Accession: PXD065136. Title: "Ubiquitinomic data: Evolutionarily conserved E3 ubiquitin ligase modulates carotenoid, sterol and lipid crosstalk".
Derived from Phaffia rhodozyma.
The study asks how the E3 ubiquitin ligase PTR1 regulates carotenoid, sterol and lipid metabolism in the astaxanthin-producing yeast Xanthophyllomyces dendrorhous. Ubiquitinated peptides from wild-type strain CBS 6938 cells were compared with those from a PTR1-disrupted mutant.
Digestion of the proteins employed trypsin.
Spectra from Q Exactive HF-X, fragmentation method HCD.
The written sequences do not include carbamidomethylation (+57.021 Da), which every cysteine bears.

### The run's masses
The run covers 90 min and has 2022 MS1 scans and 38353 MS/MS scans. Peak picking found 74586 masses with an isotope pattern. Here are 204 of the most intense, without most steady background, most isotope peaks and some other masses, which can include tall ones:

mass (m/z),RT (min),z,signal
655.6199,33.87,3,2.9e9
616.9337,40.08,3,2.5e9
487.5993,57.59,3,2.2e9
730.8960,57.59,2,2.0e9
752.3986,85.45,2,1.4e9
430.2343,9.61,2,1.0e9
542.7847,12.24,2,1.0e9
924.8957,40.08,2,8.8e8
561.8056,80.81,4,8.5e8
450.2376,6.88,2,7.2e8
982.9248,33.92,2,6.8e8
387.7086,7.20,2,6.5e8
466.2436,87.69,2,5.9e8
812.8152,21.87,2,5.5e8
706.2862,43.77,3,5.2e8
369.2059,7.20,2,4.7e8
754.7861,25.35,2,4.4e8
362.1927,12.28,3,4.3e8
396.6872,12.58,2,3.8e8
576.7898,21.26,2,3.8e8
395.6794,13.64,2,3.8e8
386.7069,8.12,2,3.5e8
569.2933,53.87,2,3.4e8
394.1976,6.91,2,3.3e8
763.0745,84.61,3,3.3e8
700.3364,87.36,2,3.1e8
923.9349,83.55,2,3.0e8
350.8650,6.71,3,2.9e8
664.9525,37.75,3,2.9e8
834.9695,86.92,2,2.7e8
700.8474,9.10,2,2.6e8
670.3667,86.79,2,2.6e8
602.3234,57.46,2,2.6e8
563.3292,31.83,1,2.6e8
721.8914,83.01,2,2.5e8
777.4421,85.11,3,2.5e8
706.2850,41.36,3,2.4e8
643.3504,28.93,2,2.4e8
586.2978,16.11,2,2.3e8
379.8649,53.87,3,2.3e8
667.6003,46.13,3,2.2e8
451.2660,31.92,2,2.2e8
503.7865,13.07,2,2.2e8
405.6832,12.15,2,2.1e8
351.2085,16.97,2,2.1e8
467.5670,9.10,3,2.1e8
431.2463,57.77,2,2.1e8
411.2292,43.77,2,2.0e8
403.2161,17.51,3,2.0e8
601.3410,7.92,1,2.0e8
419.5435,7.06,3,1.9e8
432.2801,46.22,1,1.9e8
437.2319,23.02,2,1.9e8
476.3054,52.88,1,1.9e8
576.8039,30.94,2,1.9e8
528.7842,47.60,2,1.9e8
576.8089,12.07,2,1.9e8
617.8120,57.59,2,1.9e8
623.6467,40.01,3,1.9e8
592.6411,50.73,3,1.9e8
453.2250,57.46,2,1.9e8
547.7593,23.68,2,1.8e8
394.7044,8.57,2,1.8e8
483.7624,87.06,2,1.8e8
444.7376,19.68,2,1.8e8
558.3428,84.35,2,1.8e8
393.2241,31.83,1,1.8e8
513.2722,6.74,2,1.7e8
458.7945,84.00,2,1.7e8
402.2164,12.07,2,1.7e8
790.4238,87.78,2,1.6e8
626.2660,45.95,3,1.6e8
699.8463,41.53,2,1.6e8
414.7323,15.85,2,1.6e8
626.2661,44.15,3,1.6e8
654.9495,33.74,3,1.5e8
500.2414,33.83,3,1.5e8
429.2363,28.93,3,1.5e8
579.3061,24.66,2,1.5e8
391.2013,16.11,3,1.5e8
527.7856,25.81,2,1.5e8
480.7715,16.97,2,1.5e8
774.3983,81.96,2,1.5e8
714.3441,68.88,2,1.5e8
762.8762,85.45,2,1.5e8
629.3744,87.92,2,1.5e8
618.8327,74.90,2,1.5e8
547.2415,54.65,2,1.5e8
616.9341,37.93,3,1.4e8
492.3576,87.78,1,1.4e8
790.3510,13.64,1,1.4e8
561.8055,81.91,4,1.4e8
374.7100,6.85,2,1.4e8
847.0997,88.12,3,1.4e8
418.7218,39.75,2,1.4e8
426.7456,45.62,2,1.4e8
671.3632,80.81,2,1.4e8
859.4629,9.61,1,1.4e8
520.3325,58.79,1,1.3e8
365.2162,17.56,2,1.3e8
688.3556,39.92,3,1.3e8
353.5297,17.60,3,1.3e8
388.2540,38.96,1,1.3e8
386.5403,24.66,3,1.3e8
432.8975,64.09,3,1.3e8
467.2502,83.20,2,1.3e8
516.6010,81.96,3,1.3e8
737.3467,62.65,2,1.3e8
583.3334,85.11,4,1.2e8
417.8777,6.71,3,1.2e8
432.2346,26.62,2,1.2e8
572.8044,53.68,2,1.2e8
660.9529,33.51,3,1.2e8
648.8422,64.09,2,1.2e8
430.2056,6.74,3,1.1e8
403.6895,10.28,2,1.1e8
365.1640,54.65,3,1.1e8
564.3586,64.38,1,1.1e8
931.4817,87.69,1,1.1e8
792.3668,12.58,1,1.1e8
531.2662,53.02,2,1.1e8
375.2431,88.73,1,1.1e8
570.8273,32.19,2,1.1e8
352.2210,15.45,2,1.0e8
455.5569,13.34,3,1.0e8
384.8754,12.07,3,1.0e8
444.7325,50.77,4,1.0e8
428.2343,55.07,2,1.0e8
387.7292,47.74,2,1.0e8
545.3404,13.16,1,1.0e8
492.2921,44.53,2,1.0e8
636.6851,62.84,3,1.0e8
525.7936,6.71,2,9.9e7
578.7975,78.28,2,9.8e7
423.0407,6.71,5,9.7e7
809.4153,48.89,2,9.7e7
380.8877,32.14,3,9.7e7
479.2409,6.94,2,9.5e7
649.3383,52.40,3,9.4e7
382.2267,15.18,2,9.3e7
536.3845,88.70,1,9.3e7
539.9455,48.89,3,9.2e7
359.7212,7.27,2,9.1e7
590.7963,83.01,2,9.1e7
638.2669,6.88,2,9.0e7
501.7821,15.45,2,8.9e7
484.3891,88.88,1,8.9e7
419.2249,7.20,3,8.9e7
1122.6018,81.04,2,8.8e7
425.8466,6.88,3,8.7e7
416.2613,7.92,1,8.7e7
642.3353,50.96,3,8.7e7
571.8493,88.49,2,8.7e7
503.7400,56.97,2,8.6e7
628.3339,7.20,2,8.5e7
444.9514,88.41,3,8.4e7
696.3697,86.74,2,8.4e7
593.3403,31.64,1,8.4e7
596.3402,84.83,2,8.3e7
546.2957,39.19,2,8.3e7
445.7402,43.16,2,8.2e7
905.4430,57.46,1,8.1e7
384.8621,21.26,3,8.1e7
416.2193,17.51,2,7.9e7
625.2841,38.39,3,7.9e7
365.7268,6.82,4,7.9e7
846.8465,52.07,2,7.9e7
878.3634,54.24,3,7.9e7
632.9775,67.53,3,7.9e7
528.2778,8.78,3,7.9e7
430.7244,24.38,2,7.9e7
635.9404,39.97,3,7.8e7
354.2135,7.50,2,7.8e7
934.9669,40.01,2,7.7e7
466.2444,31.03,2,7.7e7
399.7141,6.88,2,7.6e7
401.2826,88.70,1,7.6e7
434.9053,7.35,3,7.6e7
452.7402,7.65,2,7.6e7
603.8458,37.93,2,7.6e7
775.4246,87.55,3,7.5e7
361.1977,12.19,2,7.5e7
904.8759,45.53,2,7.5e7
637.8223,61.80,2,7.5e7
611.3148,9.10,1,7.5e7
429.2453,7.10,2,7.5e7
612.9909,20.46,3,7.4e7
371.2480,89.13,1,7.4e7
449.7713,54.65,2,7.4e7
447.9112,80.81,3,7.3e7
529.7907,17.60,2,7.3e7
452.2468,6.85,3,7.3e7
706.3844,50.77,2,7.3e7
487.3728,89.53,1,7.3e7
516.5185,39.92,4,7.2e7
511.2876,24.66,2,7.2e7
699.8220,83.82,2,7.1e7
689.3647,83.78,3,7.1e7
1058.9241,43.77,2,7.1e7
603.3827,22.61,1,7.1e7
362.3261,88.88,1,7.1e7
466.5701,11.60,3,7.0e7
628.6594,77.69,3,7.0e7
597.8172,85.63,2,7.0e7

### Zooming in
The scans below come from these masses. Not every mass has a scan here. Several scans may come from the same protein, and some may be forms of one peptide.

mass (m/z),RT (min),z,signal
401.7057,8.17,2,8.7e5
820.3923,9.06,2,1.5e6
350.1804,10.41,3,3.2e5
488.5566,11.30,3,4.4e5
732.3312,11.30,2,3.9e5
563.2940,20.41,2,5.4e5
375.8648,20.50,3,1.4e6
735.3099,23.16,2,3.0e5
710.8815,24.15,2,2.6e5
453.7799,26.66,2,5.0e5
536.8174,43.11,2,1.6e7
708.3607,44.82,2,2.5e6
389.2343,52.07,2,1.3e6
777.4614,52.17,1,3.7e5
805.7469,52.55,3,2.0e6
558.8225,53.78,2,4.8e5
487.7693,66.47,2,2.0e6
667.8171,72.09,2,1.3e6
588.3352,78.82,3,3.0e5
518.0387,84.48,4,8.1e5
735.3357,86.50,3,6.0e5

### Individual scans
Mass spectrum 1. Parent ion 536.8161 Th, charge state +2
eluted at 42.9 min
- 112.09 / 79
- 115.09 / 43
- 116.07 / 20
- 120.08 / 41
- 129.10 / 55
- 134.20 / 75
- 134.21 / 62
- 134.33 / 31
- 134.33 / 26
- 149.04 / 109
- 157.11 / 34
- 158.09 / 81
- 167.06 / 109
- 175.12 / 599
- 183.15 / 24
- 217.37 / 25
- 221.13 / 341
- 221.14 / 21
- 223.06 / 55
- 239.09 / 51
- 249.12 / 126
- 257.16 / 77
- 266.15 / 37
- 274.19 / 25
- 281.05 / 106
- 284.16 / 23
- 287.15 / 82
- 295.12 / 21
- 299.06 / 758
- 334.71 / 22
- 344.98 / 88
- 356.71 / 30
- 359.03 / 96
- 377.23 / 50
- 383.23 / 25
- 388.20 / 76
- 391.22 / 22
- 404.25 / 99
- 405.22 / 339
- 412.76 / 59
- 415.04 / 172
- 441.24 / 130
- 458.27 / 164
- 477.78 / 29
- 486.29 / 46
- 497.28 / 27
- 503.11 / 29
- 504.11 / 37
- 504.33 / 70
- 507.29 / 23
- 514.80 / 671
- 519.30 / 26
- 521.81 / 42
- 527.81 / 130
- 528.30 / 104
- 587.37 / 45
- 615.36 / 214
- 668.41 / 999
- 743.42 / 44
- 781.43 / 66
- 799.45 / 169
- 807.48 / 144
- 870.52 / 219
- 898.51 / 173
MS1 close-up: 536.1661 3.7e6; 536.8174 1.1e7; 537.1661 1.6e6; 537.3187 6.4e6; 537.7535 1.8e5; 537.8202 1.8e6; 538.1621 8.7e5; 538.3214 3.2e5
Sequence: TFRPIPSVR
ID confidence: high
From: Rna-binding domain-containing protein (A0A0F7SV80, Phaffia rhodozyma)
Explained peaks: R-NH3 immonium (112.09) | F immonium (120.08) | y1-H2O (157.11) | y1-NH3 (158.09) | y1 (175.12) | a2 (221.13) | b2 (249.12) | y2-NH3 (257.16) | int(PSV-H2O) (266.15) | y2 (274.19) | int(PSV) (284.16) | y6^2 (334.71) | b6^2 (356.71) | a3 (377.23) | b3-NH3 (388.20) | b7-H2O^2 (391.22) | y7-NH3^2 (404.25) | b3 (405.22) | y7^2 (412.76) | y4-NH3 (441.24) | y4 (458.27) | y8-NH3^2 (477.78) | y8^2 (486.29) | precursor-H2O^2 (527.81) | precursor-NH3^2 (528.30) | a5 (587.37) | b5 (615.36) | y6 (668.41) | b7-H2O (781.43) | b7 (799.45) | y7-NH3 (807.48) | a8 (870.52) | b8 (898.51)

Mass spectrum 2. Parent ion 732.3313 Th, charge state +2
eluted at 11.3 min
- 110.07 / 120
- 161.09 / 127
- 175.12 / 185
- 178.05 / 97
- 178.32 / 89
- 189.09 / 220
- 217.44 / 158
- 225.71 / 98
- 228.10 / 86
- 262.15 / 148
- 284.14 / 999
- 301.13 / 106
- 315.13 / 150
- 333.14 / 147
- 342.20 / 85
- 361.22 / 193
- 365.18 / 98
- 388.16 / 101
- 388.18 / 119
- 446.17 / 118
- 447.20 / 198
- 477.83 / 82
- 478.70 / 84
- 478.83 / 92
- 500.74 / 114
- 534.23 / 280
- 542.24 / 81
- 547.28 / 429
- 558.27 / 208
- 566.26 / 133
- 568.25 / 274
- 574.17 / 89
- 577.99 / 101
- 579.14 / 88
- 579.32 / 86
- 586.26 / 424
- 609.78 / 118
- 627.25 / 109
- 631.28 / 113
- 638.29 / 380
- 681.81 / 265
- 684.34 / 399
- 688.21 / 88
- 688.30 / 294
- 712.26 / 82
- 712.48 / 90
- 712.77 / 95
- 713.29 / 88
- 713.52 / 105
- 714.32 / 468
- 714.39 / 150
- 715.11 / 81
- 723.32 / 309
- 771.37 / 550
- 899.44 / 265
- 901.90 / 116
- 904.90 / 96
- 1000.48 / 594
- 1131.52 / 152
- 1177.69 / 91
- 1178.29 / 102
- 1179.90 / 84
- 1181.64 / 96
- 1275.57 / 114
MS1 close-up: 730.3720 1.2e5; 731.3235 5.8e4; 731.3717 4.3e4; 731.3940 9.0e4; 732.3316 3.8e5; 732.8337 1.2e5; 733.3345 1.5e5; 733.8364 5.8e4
Sequence: TSGSMTQSHGEVSR
ID confidence: high
From: Histone acetyltransferase ESA1 (A0A0F7SKU6, Phaffia rhodozyma)
Explained peaks: H immonium (110.07) | a2 (161.09) | y1 (175.12) | b2 (189.09) | b3-H2O (228.10) | y2 (262.15) | b4-H2O (315.13) | b4 (333.14) | y3 (361.22) | b5-H2O (446.17) | b10-H2O^2 (478.70) | y9^2 (500.74) | y5 (547.28) | y10^2 (566.26) | y11^2 (609.78) | y12^2 (638.29) | y13^2 (681.81) | y6 (684.34) | precursor-H2O^2 (723.32) | y7 (771.37) | y8 (899.44) | y9 (1000.48) | y10 (1131.52) | y12 (1275.57)

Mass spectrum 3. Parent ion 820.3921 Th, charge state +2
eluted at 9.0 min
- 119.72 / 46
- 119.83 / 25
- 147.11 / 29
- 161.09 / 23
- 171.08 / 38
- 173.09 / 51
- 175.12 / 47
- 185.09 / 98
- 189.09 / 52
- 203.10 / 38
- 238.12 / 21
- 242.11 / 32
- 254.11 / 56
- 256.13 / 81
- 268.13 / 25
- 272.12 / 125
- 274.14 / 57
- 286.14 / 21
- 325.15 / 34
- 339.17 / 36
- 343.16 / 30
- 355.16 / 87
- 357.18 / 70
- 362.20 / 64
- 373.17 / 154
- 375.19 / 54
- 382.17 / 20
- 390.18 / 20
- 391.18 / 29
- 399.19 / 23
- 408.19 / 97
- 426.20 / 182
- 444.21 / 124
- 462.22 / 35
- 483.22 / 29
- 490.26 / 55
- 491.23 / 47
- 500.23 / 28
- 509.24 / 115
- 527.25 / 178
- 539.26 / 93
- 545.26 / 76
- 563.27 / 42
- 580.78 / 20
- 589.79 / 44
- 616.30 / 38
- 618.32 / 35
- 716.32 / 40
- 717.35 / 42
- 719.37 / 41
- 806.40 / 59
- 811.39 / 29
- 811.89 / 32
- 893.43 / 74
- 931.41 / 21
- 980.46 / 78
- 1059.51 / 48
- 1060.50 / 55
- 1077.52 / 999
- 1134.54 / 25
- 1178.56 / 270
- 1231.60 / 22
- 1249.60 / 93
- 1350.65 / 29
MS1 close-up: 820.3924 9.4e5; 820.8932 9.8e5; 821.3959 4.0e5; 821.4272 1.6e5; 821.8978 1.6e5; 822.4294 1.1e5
Sequence: STTTATPSSSTQQSQK
ID confidence: high
From: Rna-binding domain-containing protein (A0A0F7SV80, Phaffia rhodozyma)
Explained peaks: y1 (147.11) | a2 (161.09) | b2-H2O (171.08) | int(TA) (173.09) | int(PS) (185.09) | b2 (189.09) | int(TT) (203.10) | int(TTA-H2O) (256.13) | int(TPS-H2O) (268.13) | b3-H2O (272.12) | int(TTA) (274.14) | int(TPS) (286.14) | int(ATPS) (357.18) | y3 (362.20) | b4-H2O (373.17) | int(TTTA) (375.19) | b4 (391.18) | b5-H2O (444.21) | b5 (462.22) | y4 (490.26) | y10^2 (539.26) | b6-H2O (545.26) | b6 (563.27) | y11-H2O^2 (580.78) | y11^2 (589.79) | y12-H2O^2 (616.30) | y5 (618.32) | y14-H2O^2 (717.35) | y6 (719.37) | y7 (806.40) | precursor-H2O^2 (811.39) | precursor-H2O^2 13C (811.89) | y8 (893.43) | y9 (980.46) | y10-H2O (1059.51) | y10-NH3 (1060.50) | y10 (1077.52) | y11 (1178.56) | y12-H2O (1231.60) | y12 (1249.60) | y13 (1350.65)

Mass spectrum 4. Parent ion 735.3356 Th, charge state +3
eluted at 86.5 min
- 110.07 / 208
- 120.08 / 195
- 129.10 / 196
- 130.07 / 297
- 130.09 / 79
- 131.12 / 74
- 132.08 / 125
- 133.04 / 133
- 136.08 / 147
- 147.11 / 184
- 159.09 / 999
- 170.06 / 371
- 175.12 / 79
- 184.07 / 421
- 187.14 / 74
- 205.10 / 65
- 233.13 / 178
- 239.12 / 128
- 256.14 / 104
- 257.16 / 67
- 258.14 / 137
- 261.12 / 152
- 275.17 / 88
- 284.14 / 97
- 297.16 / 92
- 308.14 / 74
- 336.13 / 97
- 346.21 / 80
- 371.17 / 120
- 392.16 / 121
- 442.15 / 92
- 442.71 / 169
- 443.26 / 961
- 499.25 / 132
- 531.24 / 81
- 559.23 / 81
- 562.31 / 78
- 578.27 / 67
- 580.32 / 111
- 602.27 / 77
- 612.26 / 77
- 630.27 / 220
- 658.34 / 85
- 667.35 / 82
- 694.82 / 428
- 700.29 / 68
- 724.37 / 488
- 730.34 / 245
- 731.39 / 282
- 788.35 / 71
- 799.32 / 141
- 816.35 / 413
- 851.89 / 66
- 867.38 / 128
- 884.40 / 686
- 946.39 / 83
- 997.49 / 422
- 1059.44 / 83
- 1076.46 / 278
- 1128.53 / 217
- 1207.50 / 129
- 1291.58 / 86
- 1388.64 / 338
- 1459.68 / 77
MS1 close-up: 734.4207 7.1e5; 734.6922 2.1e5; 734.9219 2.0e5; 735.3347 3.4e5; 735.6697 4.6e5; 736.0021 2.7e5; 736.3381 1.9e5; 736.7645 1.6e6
Sequence: WPSMGWAPYMLCGSHPAQK
ID confidence: high
From: Glyoxylate/hydroxypyruvate reductase (D-isomer-specific 2-hydroxy acid dehydrogenase superfamily) (A0A0F7SEH8, Phaffia rhodozyma)
Explained peaks: H immonium (110.07) | y1-H2O (129.10) | y1-NH3 (130.09) | C(cam) immonium (133.04) | Y immonium (136.08) | y1 (147.11) | W immonium (159.09) | int(PY-CO) (233.13) | a2 (256.14) | y2-H2O (257.16) | y2-NH3 (258.14) | int(PY) (261.12) | y2 (275.17) | b2 (284.14) | int(PAQ) (297.16) | y3 (346.21) | b3 (371.17) | int(PYM) (392.16) | int(CGSH) (442.15) | y8^2 (442.71) | y4 (443.26) | y9^2 (499.25) | a5 (531.24) | b5 (559.23) | y5 (580.32) | int(PSMGWA) (630.27) | y6 (667.35) | y12^2 (694.82) | y7 (724.37) | y13^2 (730.34) | a7 (788.35) | b7 (816.35) | y15^2 (851.89) | y8-NH3 (867.38) | y8 (884.40) | y9 (997.49) | b9 (1076.46) | y10 (1128.53) | b10 (1207.50) | y11 (1291.58) | y12 (1388.64) | y13 (1459.68)

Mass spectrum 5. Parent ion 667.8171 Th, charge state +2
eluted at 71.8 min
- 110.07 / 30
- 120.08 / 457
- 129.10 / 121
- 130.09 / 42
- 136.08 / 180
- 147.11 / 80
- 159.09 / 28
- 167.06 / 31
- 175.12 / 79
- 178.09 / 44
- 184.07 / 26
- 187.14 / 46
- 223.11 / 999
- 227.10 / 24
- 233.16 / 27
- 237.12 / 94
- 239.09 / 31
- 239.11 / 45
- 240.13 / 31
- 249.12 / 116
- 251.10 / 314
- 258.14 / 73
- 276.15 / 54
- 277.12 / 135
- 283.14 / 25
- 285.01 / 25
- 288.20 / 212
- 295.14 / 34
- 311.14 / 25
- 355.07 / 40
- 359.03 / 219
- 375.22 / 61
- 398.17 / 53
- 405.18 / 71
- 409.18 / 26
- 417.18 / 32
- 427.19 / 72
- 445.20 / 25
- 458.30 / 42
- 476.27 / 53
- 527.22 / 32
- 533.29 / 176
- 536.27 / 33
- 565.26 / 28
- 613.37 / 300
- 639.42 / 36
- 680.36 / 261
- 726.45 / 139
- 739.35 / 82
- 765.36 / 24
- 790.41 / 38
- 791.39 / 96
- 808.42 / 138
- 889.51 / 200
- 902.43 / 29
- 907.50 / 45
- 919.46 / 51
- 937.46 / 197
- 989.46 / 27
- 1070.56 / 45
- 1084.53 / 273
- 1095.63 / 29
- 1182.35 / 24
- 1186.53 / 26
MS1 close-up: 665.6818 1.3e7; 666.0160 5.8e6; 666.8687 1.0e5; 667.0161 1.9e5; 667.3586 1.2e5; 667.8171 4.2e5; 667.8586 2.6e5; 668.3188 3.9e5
Sequence: SYFEQFGTVEK
ID confidence: high
From: Rna-binding domain-containing protein (A0A0F7SV80, Phaffia rhodozyma)
Explained peaks: F immonium (120.08) | y1-H2O (129.10) | y1-NH3 (130.09) | Y immonium (136.08) | y1 (147.11) | a2 (223.11) | int(FE-CO) (249.12) | b2 (251.10) | y2-H2O (258.14) | y2 (276.15) | int(FE) (277.12) | int(YF-CO) (283.14) | int(YF) (311.14) | y3 (375.22) | b3 (398.17) | int(FEQ) (405.18) | y4 (476.27) | y5 (533.29) | y6 (680.36) | y7-H2O (790.41) | y7-NH3 (791.39) | y7 (808.42) | y8 (937.46) | y9 (1084.53)

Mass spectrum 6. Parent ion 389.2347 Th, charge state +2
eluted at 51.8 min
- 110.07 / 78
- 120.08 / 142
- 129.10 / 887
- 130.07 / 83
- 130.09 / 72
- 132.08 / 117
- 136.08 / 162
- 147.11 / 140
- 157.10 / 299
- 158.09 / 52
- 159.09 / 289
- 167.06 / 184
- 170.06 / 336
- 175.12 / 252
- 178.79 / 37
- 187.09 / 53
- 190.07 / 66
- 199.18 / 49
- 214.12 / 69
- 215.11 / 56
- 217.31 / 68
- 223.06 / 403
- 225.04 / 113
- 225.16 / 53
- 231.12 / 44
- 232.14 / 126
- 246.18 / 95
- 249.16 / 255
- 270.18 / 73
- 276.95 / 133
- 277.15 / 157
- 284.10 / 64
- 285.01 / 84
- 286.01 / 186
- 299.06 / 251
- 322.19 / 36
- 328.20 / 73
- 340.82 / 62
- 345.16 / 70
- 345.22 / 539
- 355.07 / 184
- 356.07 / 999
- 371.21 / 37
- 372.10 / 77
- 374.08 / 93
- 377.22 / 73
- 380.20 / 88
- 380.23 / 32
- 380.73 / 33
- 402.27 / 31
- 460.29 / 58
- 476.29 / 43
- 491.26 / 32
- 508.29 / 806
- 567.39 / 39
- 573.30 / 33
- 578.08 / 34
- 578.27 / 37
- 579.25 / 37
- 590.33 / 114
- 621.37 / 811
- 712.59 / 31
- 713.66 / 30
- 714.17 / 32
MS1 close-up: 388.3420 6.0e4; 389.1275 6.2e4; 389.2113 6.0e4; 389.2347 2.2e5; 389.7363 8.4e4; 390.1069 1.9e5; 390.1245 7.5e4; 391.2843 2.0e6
Sequence: GVLYLGR
ID confidence: high
From: Rna-binding domain-containing protein (A0A0F7SV80, Phaffia rhodozyma)
Explained peaks: a2 (129.10) | Y immonium (136.08) | b2 (157.10) | y1-NH3 (158.09) | y1 (175.12) | y2-NH3 (215.11) | y2 (232.14) | int(LY-CO) (249.16) | b3 (270.18) | int(LY) (277.15) | y3-NH3 (328.20) | y3 (345.22) | precursor-H2O^2 (380.23) | y4-NH3 (491.26) | y4 (508.29) | y5 (621.37)

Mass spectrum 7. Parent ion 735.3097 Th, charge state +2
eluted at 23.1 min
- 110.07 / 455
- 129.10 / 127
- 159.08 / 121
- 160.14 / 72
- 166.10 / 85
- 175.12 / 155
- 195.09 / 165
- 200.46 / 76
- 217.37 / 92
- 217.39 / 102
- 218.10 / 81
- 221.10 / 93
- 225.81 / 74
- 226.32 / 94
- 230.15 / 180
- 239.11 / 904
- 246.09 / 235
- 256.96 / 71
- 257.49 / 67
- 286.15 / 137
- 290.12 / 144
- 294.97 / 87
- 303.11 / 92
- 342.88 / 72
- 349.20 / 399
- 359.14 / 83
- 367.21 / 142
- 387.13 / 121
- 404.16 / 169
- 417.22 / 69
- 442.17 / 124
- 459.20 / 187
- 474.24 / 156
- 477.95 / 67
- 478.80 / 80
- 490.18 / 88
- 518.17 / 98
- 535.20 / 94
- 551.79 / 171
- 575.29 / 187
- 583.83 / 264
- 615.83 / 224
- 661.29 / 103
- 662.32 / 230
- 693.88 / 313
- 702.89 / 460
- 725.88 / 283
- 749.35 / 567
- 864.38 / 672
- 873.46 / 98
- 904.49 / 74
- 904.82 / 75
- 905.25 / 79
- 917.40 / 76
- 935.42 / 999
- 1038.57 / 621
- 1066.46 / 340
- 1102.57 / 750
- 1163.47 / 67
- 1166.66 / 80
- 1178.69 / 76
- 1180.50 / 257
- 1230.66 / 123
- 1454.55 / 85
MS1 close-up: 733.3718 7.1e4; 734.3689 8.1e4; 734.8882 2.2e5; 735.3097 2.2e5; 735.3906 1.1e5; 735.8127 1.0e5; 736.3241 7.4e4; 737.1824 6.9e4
Sequence: TGMNMADSSTGNQR
ID confidence: high
From: Pleckstrin homology-like domain (A0A0F7SQN6, Phaffia rhodozyma)
Explained peaks: b2 (159.08) | y1 (175.12) | y2-NH3 (286.15) | b3 (290.12) | int(GMN) (303.11) | b4-NH3 (387.13) | b4 (404.16) | y3 (417.22) | y4 (474.24) | b5-NH3 (518.17) | b5 (535.20) | y5 (575.29) | y6 (662.32) | y7 (749.35) | y8 (864.38) | y9-H2O (917.40) | y9 (935.42) | y10 (1066.46) | y11-NH3 (1163.47) | y11 (1180.50)

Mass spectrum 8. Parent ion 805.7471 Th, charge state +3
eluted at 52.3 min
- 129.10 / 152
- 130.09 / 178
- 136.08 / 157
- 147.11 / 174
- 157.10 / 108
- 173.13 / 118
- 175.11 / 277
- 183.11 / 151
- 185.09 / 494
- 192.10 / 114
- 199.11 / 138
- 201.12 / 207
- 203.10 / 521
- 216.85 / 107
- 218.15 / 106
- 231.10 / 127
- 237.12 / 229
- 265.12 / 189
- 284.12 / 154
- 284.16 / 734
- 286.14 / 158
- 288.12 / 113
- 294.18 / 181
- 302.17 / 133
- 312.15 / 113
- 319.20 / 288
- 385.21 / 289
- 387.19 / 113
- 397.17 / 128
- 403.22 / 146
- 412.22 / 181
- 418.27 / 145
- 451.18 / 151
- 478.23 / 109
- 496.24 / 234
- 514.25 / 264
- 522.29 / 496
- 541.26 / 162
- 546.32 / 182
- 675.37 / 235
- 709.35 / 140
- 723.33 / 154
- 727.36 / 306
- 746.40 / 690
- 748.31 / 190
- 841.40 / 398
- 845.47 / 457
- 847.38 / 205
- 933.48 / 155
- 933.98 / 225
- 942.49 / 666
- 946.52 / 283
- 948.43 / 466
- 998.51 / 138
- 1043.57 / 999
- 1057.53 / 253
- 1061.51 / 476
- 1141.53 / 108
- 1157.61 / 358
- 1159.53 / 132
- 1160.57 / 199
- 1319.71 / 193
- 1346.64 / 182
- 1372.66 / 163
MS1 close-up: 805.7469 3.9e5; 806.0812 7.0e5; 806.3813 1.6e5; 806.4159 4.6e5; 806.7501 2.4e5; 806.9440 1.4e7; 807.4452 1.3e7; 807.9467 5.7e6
Sequence: TTVTEPADKESVNPTVAEQVTAK
ID confidence: high
From: Rna-binding domain-containing protein (A0A0F7SV80, Phaffia rhodozyma)
Explained peaks: y1-H2O (129.10) | y1-NH3 (130.09) | y1 (147.11) | a2 (175.11) | b2-H2O (185.09) | int(PT) (199.11) | y2-NH3 (201.12) | b2 (203.10) | y2 (218.15) | int(TE) (231.10) | int(PAD) (284.12) | b3-H2O (284.16) | b3 (302.17) | y3 (319.20) | b4-H2O (385.21) | b4 (403.22) | int(PADK) (412.22) | y4 (418.27) | b5-H2O (514.25) | y10^2 (522.29) | int(PADKE) (541.26) | y5 (546.32) | y6 (675.37) | y7 (746.40) | y8 (845.47) | y18-H2O^2 (933.48) | y18-NH3^2 (933.98) | y18^2 (942.49) | y9 (946.52) | y10 (1043.57) | y20^2 (1057.53) | b11-H2O (1141.53) | y11 (1157.61) | b13 (1372.66)

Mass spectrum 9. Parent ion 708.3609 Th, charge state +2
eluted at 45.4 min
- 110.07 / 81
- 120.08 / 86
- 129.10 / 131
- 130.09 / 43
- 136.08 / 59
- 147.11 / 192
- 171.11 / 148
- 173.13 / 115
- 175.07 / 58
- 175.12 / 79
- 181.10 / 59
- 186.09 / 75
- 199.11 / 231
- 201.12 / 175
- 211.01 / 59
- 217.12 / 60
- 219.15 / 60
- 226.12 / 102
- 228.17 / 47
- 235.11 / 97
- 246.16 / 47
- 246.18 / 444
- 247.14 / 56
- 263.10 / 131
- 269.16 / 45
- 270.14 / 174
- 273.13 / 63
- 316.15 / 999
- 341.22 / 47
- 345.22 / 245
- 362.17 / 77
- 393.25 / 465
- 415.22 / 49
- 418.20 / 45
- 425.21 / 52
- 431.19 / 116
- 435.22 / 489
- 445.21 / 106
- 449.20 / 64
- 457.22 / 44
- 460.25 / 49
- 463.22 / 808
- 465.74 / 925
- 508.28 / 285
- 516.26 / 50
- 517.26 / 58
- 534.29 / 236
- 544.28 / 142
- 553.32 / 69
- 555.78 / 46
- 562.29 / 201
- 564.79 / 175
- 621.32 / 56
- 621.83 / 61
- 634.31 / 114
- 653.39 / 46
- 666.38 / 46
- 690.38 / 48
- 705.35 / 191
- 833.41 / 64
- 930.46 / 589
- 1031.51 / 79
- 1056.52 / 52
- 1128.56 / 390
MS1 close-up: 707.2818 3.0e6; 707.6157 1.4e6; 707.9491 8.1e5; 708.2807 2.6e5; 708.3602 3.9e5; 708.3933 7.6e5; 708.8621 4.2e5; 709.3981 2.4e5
Sequence: not identified

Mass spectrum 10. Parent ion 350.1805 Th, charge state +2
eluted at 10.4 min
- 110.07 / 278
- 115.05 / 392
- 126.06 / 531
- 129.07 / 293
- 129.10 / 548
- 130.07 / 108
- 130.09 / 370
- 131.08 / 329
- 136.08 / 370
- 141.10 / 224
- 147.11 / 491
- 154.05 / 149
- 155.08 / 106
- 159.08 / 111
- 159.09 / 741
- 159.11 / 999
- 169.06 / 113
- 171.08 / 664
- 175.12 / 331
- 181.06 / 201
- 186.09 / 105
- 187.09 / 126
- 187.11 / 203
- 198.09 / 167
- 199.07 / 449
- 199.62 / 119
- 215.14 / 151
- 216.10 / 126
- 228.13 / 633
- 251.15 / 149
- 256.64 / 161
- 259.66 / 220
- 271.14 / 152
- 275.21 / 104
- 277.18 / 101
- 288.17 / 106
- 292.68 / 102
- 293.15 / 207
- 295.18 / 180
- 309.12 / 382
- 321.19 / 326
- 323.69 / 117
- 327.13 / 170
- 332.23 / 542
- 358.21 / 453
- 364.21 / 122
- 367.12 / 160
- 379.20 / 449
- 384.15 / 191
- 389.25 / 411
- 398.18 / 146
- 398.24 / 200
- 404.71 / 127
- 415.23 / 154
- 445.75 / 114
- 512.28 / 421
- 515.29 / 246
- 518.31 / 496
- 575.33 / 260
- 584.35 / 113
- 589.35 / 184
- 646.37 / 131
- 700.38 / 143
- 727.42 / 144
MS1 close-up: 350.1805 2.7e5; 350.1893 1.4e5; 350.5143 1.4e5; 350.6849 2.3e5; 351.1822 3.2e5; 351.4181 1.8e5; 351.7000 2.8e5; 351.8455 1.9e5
Sequence: unidentified

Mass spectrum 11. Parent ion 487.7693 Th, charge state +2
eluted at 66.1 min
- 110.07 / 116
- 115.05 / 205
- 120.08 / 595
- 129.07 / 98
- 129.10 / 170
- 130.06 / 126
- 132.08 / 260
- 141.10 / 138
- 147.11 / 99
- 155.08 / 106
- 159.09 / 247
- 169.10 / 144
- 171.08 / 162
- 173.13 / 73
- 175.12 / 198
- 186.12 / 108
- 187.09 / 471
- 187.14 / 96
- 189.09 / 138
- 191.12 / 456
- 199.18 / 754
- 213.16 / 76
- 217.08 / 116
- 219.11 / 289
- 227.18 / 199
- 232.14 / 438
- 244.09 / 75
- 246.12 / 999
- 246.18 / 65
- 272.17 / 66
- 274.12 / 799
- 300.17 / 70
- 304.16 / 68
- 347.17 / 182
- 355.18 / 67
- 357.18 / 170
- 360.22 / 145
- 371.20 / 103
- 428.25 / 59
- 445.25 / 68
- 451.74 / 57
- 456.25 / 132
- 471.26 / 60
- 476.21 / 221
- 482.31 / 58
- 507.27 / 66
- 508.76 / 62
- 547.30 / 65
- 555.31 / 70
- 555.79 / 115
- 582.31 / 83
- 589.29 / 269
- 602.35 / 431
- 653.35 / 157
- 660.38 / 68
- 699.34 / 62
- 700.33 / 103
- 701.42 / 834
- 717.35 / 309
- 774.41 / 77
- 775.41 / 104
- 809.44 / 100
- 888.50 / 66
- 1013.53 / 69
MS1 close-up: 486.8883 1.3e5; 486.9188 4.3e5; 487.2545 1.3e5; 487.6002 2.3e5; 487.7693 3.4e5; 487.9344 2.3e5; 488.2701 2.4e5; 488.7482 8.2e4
Sequence: SWVLENVK
ID confidence: high
From: Glyoxylate/hydroxypyruvate reductase (D-isomer-specific 2-hydroxy acid dehydrogenase superfamily) (A0A0F7SEH8, Phaffia rhodozyma)
Explained peaks: y1-H2O (129.10) | y1 (147.11) | W immonium (159.09) | a2 (246.12) | y2 (246.18) | b2 (274.12) | b3-H2O (355.18) | int(LEN) (357.18) | y3 (360.22) | int(VLEN) (456.25) | y4-H2O (471.26) | y5 (602.35) | y6 (701.42)

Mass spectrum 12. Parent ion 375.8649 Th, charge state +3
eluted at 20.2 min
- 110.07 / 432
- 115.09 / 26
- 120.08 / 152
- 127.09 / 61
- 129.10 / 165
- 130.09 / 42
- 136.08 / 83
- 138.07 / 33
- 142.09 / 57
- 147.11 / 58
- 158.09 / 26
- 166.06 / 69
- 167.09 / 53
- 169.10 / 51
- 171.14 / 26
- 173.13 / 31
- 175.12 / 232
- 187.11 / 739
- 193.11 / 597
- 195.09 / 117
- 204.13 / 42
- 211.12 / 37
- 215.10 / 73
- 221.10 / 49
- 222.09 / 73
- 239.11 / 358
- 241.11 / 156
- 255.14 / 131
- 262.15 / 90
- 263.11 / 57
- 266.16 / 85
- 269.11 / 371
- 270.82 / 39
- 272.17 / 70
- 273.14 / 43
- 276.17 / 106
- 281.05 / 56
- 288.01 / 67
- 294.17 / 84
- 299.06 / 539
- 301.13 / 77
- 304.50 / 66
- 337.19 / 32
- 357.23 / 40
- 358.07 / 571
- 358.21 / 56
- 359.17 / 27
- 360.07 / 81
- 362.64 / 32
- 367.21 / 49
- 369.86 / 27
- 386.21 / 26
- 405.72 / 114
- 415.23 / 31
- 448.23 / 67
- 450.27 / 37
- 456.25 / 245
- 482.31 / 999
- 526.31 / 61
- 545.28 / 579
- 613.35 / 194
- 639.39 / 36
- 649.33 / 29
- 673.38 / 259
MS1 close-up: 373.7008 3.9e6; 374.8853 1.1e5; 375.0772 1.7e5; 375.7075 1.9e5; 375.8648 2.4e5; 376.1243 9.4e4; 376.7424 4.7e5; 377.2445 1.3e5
Sequence: DVTHKPWSR
ID confidence: high
From: Rna-binding domain-containing protein (A0A0F7SV80, Phaffia rhodozyma)
Explained peaks: H immonium (110.07) | y1-NH3 (158.09) | y1 (175.12) | a2 (187.11) | b2 (215.10) | y2 (262.15) | y6^3 (270.82) | y4^2 (273.14) | y7^3 (304.50) | y5^2 (337.19) | int(THK) (367.21) | precursor-H2O^3 (369.86) | y6^2 (405.72) | y3 (448.23) | y7^2 (456.25) | y4 (545.28) | y5 (673.38)

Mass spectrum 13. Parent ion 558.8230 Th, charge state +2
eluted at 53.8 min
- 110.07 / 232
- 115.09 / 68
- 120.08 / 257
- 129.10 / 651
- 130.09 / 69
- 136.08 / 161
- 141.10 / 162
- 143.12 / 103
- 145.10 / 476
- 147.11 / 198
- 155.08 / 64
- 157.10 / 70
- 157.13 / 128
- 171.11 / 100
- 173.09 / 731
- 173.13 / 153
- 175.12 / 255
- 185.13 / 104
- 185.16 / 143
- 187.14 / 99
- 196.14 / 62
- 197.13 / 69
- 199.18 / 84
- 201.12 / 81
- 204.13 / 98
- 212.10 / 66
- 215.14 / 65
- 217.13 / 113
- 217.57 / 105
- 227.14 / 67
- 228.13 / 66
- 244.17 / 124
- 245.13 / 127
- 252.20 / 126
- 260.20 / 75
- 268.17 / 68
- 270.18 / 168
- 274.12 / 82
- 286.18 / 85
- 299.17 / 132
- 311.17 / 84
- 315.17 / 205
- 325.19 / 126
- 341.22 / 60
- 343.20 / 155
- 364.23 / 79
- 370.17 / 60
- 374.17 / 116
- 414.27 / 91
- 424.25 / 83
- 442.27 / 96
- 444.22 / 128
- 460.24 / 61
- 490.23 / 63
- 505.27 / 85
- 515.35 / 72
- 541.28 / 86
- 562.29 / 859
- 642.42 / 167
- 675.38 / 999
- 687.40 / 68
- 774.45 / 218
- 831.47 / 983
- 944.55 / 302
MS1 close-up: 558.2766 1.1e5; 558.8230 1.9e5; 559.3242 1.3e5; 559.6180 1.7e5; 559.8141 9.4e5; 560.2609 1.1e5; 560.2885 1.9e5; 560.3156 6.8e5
Sequence: TALGVLGQTTR
ID confidence: high
From: Kinase-like partial (A0A0F7SJY2, Phaffia rhodozyma)
Explained peaks: int(GV-CO) (129.10) | int(LG-CO) (143.12) | a2 (145.10) | b2-H2O (155.08) | int(GV) (157.10) | int(AL-CO) (157.13) | int(LG) (171.11) | b2 (173.09) | y1 (175.12) | int(AL) (185.13) | b3-H2O (268.17) | int(LGV) (270.18) | b3 (286.18) | int(LGQ) (299.17) | b4-H2O (325.19) | int(ALGV) (341.22) | b4 (343.20) | a5 (414.27) | b5-H2O (424.25) | b5 (442.27) | y4 (505.27) | y5 (562.29) | y6 (675.38) | y7 (774.45) | y8 (831.47) | y9 (944.55)

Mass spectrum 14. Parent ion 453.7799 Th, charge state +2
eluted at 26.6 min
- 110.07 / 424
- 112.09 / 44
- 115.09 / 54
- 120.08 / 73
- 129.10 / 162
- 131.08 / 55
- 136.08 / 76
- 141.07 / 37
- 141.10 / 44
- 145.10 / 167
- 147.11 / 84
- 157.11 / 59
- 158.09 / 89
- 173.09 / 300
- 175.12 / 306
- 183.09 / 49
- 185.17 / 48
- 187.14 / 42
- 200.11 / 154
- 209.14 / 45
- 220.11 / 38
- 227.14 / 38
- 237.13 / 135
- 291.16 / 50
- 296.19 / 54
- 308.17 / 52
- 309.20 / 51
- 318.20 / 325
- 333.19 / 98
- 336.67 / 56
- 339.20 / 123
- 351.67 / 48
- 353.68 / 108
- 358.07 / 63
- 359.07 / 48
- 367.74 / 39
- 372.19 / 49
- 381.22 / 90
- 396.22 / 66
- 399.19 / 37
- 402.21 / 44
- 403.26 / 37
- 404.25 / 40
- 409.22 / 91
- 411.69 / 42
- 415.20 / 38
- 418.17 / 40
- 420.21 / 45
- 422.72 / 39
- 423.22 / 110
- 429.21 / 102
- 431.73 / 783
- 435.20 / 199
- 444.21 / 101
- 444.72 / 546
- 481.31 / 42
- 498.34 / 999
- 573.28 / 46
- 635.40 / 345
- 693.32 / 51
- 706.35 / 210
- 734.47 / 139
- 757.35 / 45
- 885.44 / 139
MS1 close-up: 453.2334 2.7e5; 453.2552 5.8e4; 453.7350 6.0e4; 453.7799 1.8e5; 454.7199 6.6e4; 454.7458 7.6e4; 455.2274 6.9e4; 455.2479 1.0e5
Sequence: TAVHPLLR
ID confidence: high
From: Zn-finger transcription factor (A0A0F7SRD9, Phaffia rhodozyma)
Explained peaks: H immonium (110.07) | R-NH3 immonium (112.09) | a2 (145.10) | y1-H2O (157.11) | y1-NH3 (158.09) | b2 (173.09) | y1 (175.12) | int(VH-CO) (209.14) | int(VH) (237.13) | int(AVH) (308.17) | y5^2 (318.20) | y6^2 (367.74) | a4 (381.22) | y7^2 (403.26) | b4 (409.22) | y4-NH3 (481.31) | y4 (498.34) | y5 (635.40) | y6 (734.47)

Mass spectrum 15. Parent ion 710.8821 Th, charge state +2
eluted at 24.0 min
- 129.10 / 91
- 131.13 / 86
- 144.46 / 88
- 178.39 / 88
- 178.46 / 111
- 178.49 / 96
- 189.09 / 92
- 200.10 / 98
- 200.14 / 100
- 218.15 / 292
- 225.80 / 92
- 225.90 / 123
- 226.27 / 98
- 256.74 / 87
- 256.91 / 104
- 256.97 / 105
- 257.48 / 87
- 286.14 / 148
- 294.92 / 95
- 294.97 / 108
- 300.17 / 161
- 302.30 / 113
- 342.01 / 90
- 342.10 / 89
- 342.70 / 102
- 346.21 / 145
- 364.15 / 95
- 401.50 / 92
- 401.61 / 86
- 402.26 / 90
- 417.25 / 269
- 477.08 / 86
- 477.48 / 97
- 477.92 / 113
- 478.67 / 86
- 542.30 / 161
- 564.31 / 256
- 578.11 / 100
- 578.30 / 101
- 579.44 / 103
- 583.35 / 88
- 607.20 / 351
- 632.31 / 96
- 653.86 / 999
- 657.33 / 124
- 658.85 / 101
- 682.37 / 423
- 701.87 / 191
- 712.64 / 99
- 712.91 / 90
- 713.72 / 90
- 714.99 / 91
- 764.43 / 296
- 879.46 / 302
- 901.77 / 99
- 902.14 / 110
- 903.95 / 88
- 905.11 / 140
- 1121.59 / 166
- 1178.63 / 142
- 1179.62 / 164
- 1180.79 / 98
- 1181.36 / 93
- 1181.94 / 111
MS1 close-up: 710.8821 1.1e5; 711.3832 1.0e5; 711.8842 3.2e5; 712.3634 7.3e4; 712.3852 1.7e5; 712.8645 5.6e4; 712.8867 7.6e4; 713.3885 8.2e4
Sequence: no reliable match

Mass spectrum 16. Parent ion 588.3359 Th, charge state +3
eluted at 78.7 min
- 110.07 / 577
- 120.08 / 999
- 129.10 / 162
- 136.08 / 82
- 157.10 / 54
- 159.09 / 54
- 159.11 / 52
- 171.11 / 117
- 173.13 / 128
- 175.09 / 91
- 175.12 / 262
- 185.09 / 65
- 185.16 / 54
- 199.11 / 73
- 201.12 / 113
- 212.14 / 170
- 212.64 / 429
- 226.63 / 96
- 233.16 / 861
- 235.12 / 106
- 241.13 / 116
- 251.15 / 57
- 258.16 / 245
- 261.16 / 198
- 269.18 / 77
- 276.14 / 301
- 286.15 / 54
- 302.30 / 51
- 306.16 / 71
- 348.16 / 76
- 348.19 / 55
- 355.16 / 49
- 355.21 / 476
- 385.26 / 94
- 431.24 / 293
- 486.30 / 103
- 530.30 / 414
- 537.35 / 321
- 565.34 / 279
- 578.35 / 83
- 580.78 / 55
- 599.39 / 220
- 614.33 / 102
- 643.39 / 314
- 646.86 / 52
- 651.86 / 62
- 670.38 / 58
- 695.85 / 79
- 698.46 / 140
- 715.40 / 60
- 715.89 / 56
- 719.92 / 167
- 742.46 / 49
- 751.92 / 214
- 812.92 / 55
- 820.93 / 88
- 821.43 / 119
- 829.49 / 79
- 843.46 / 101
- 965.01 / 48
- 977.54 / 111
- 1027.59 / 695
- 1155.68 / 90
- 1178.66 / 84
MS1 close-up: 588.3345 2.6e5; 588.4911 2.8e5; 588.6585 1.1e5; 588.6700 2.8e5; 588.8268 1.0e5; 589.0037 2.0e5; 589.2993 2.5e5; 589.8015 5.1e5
Sequence: FLSLM(ox)KPTSVIVNAAR
ID confidence: high
From: Glyoxylate/hydroxypyruvate reductase (D-isomer-specific 2-hydroxy acid dehydrogenase superfamily) (A0A0F7SEH8, Phaffia rhodozyma)
Explained peaks: F immonium (120.08) | int(PT-CO) (171.11) | int(LS-CO) (173.13) | y1 (175.12) | int(PT) (199.11) | int(LS) (201.12) | a2 (233.16) | b2 (261.16) | int(M(ox)K) (276.14) | int(SLM(ox)) (348.16) | b3 (348.19) | y4 (431.24) | y5 (530.30) | y11^2 (578.35) | y6 (643.39) | y12^2 (651.86) | y14-CH4SO^2 (719.92) | y7 (742.46) | y14^2 (751.92) | y8 (829.49) | y10 (1027.59) | y11 (1155.68)

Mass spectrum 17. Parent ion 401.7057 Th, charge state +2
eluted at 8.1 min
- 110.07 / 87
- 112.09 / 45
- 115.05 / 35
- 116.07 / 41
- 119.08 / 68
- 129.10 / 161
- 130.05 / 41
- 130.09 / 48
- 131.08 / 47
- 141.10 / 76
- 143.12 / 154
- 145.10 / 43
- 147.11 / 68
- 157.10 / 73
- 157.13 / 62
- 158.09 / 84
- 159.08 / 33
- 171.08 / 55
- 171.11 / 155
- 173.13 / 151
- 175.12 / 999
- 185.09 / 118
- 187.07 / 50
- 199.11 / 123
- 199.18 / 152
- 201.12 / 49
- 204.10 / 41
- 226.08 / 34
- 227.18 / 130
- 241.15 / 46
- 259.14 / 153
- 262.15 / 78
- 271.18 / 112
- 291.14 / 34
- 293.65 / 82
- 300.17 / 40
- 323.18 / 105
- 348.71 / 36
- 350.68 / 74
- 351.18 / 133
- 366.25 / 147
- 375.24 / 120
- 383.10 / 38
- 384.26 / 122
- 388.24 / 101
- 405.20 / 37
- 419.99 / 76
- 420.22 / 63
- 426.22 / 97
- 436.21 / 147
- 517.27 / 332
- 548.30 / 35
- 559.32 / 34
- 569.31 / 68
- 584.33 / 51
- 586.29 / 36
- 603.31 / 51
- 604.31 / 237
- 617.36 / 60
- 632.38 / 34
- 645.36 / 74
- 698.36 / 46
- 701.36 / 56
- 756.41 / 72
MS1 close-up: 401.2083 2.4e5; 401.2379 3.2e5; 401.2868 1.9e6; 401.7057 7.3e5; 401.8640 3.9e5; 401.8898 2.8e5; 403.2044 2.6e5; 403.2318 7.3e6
Sequence: TPSPSASR
ID confidence: fairly high
From: Pleckstrin homology-like domain (A0A0F7SQN6, Phaffia rhodozyma)
Explained peaks: R-NH3 immonium (112.09) | int(SA-CO) (131.08) | int(PS-CO) (157.10) | y1-NH3 (158.09) | int(SA) (159.08) | a2 (171.11) | y1 (175.12) | int(PS) (185.09) | b2 (199.11) | y5^2 (259.14) | y2 (262.15) | y6-H2O^2 (293.65) | y7^2 (351.18) | y4 (420.22) | y5 (517.27) | y6-H2O (586.29) | y6 (604.31) | y7 (701.36)

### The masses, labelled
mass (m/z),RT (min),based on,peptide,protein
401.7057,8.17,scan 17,TPSPSASR,Pleckstrin homology-like domain (A0A0F7SQN6)
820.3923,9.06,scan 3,STTTATPSSSTQQSQK,Rna-binding domain-containing protein (A0A0F7SV80)
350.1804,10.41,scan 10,unknown,-
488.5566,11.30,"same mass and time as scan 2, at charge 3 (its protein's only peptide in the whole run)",TSGSMTQSHGEVSR,Histone acetyltransferase ESA1 (A0A0F7SKU6) (rests on one peptide)
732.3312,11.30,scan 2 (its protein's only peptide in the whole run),TSGSMTQSHGEVSR,Histone acetyltransferase ESA1 (A0A0F7SKU6) (rests on one peptide)
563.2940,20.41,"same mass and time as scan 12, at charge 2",DVTHKPWSR,Rna-binding domain-containing protein (A0A0F7SV80)
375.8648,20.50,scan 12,DVTHKPWSR,Rna-binding domain-containing protein (A0A0F7SV80)
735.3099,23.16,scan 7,TGMNMADSSTGNQR,Pleckstrin homology-like domain (A0A0F7SQN6)
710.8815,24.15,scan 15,unknown,-
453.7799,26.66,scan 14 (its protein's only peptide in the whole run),TAVHPLLR,Zn-finger transcription factor (A0A0F7SRD9) (rests on one peptide)
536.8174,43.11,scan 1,TFRPIPSVR,Rna-binding domain-containing protein (A0A0F7SV80)
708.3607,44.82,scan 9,unknown,-
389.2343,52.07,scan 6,GVLYLGR,Rna-binding domain-containing protein (A0A0F7SV80)
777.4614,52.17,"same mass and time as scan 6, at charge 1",GVLYLGR,Rna-binding domain-containing protein (A0A0F7SV80)
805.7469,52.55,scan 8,TTVTEPADKESVNPTVAEQVTAK,Rna-binding domain-containing protein (A0A0F7SV80)
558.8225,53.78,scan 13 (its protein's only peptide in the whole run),TALGVLGQTTR,Kinase-like partial (A0A0F7SJY2) (rests on one peptide)
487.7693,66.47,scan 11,SWVLENVK,Glyoxylate/hydroxypyruvate reductase (D-isomer-specific 2-hydroxy acid dehydrogenase superfamily) (A0A0F7SEH8)
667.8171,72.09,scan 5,SYFEQFGTVEK,Rna-binding domain-containing protein (A0A0F7SV80)
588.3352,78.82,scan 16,FLSLM(ox)KPTSVIVNAAR,Glyoxylate/hydroxypyruvate reductase (D-isomer-specific 2-hydroxy acid dehydrogenase superfamily) (A0A0F7SEH8)
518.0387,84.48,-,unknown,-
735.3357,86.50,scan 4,WPSMGWAPYMLCGSHPAQK,Glyoxylate/hydroxypyruvate reductase (D-isomer-specific 2-hydroxy acid dehydrogenase superfamily) (A0A0F7SEH8)

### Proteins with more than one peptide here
- Scans 1, 3, 5, 6, 8 and 12: 6 peptides of Rna-binding domain-containing protein (A0A0F7SV80, Phaffia rhodozyma). These scans cover residues 13-35, 40-48, 66-81, 175-181, 193-203 and 267-275 of its 327 residues.
- Scans 4, 11 and 16: 3 peptides of Glyoxylate/hydroxypyruvate reductase (D-isomer-specific 2-hydroxy acid dehydrogenase superfamily) (A0A0F7SEH8, Phaffia rhodozyma). These scans cover residues 39-46, 134-152 and 237-252 of its 335 residues.
- Scans 7 and 17: 2 peptides of Pleckstrin homology-like domain (A0A0F7SQN6, Phaffia rhodozyma). These scans cover residues 271-284 and 670-677 of its 733 residues.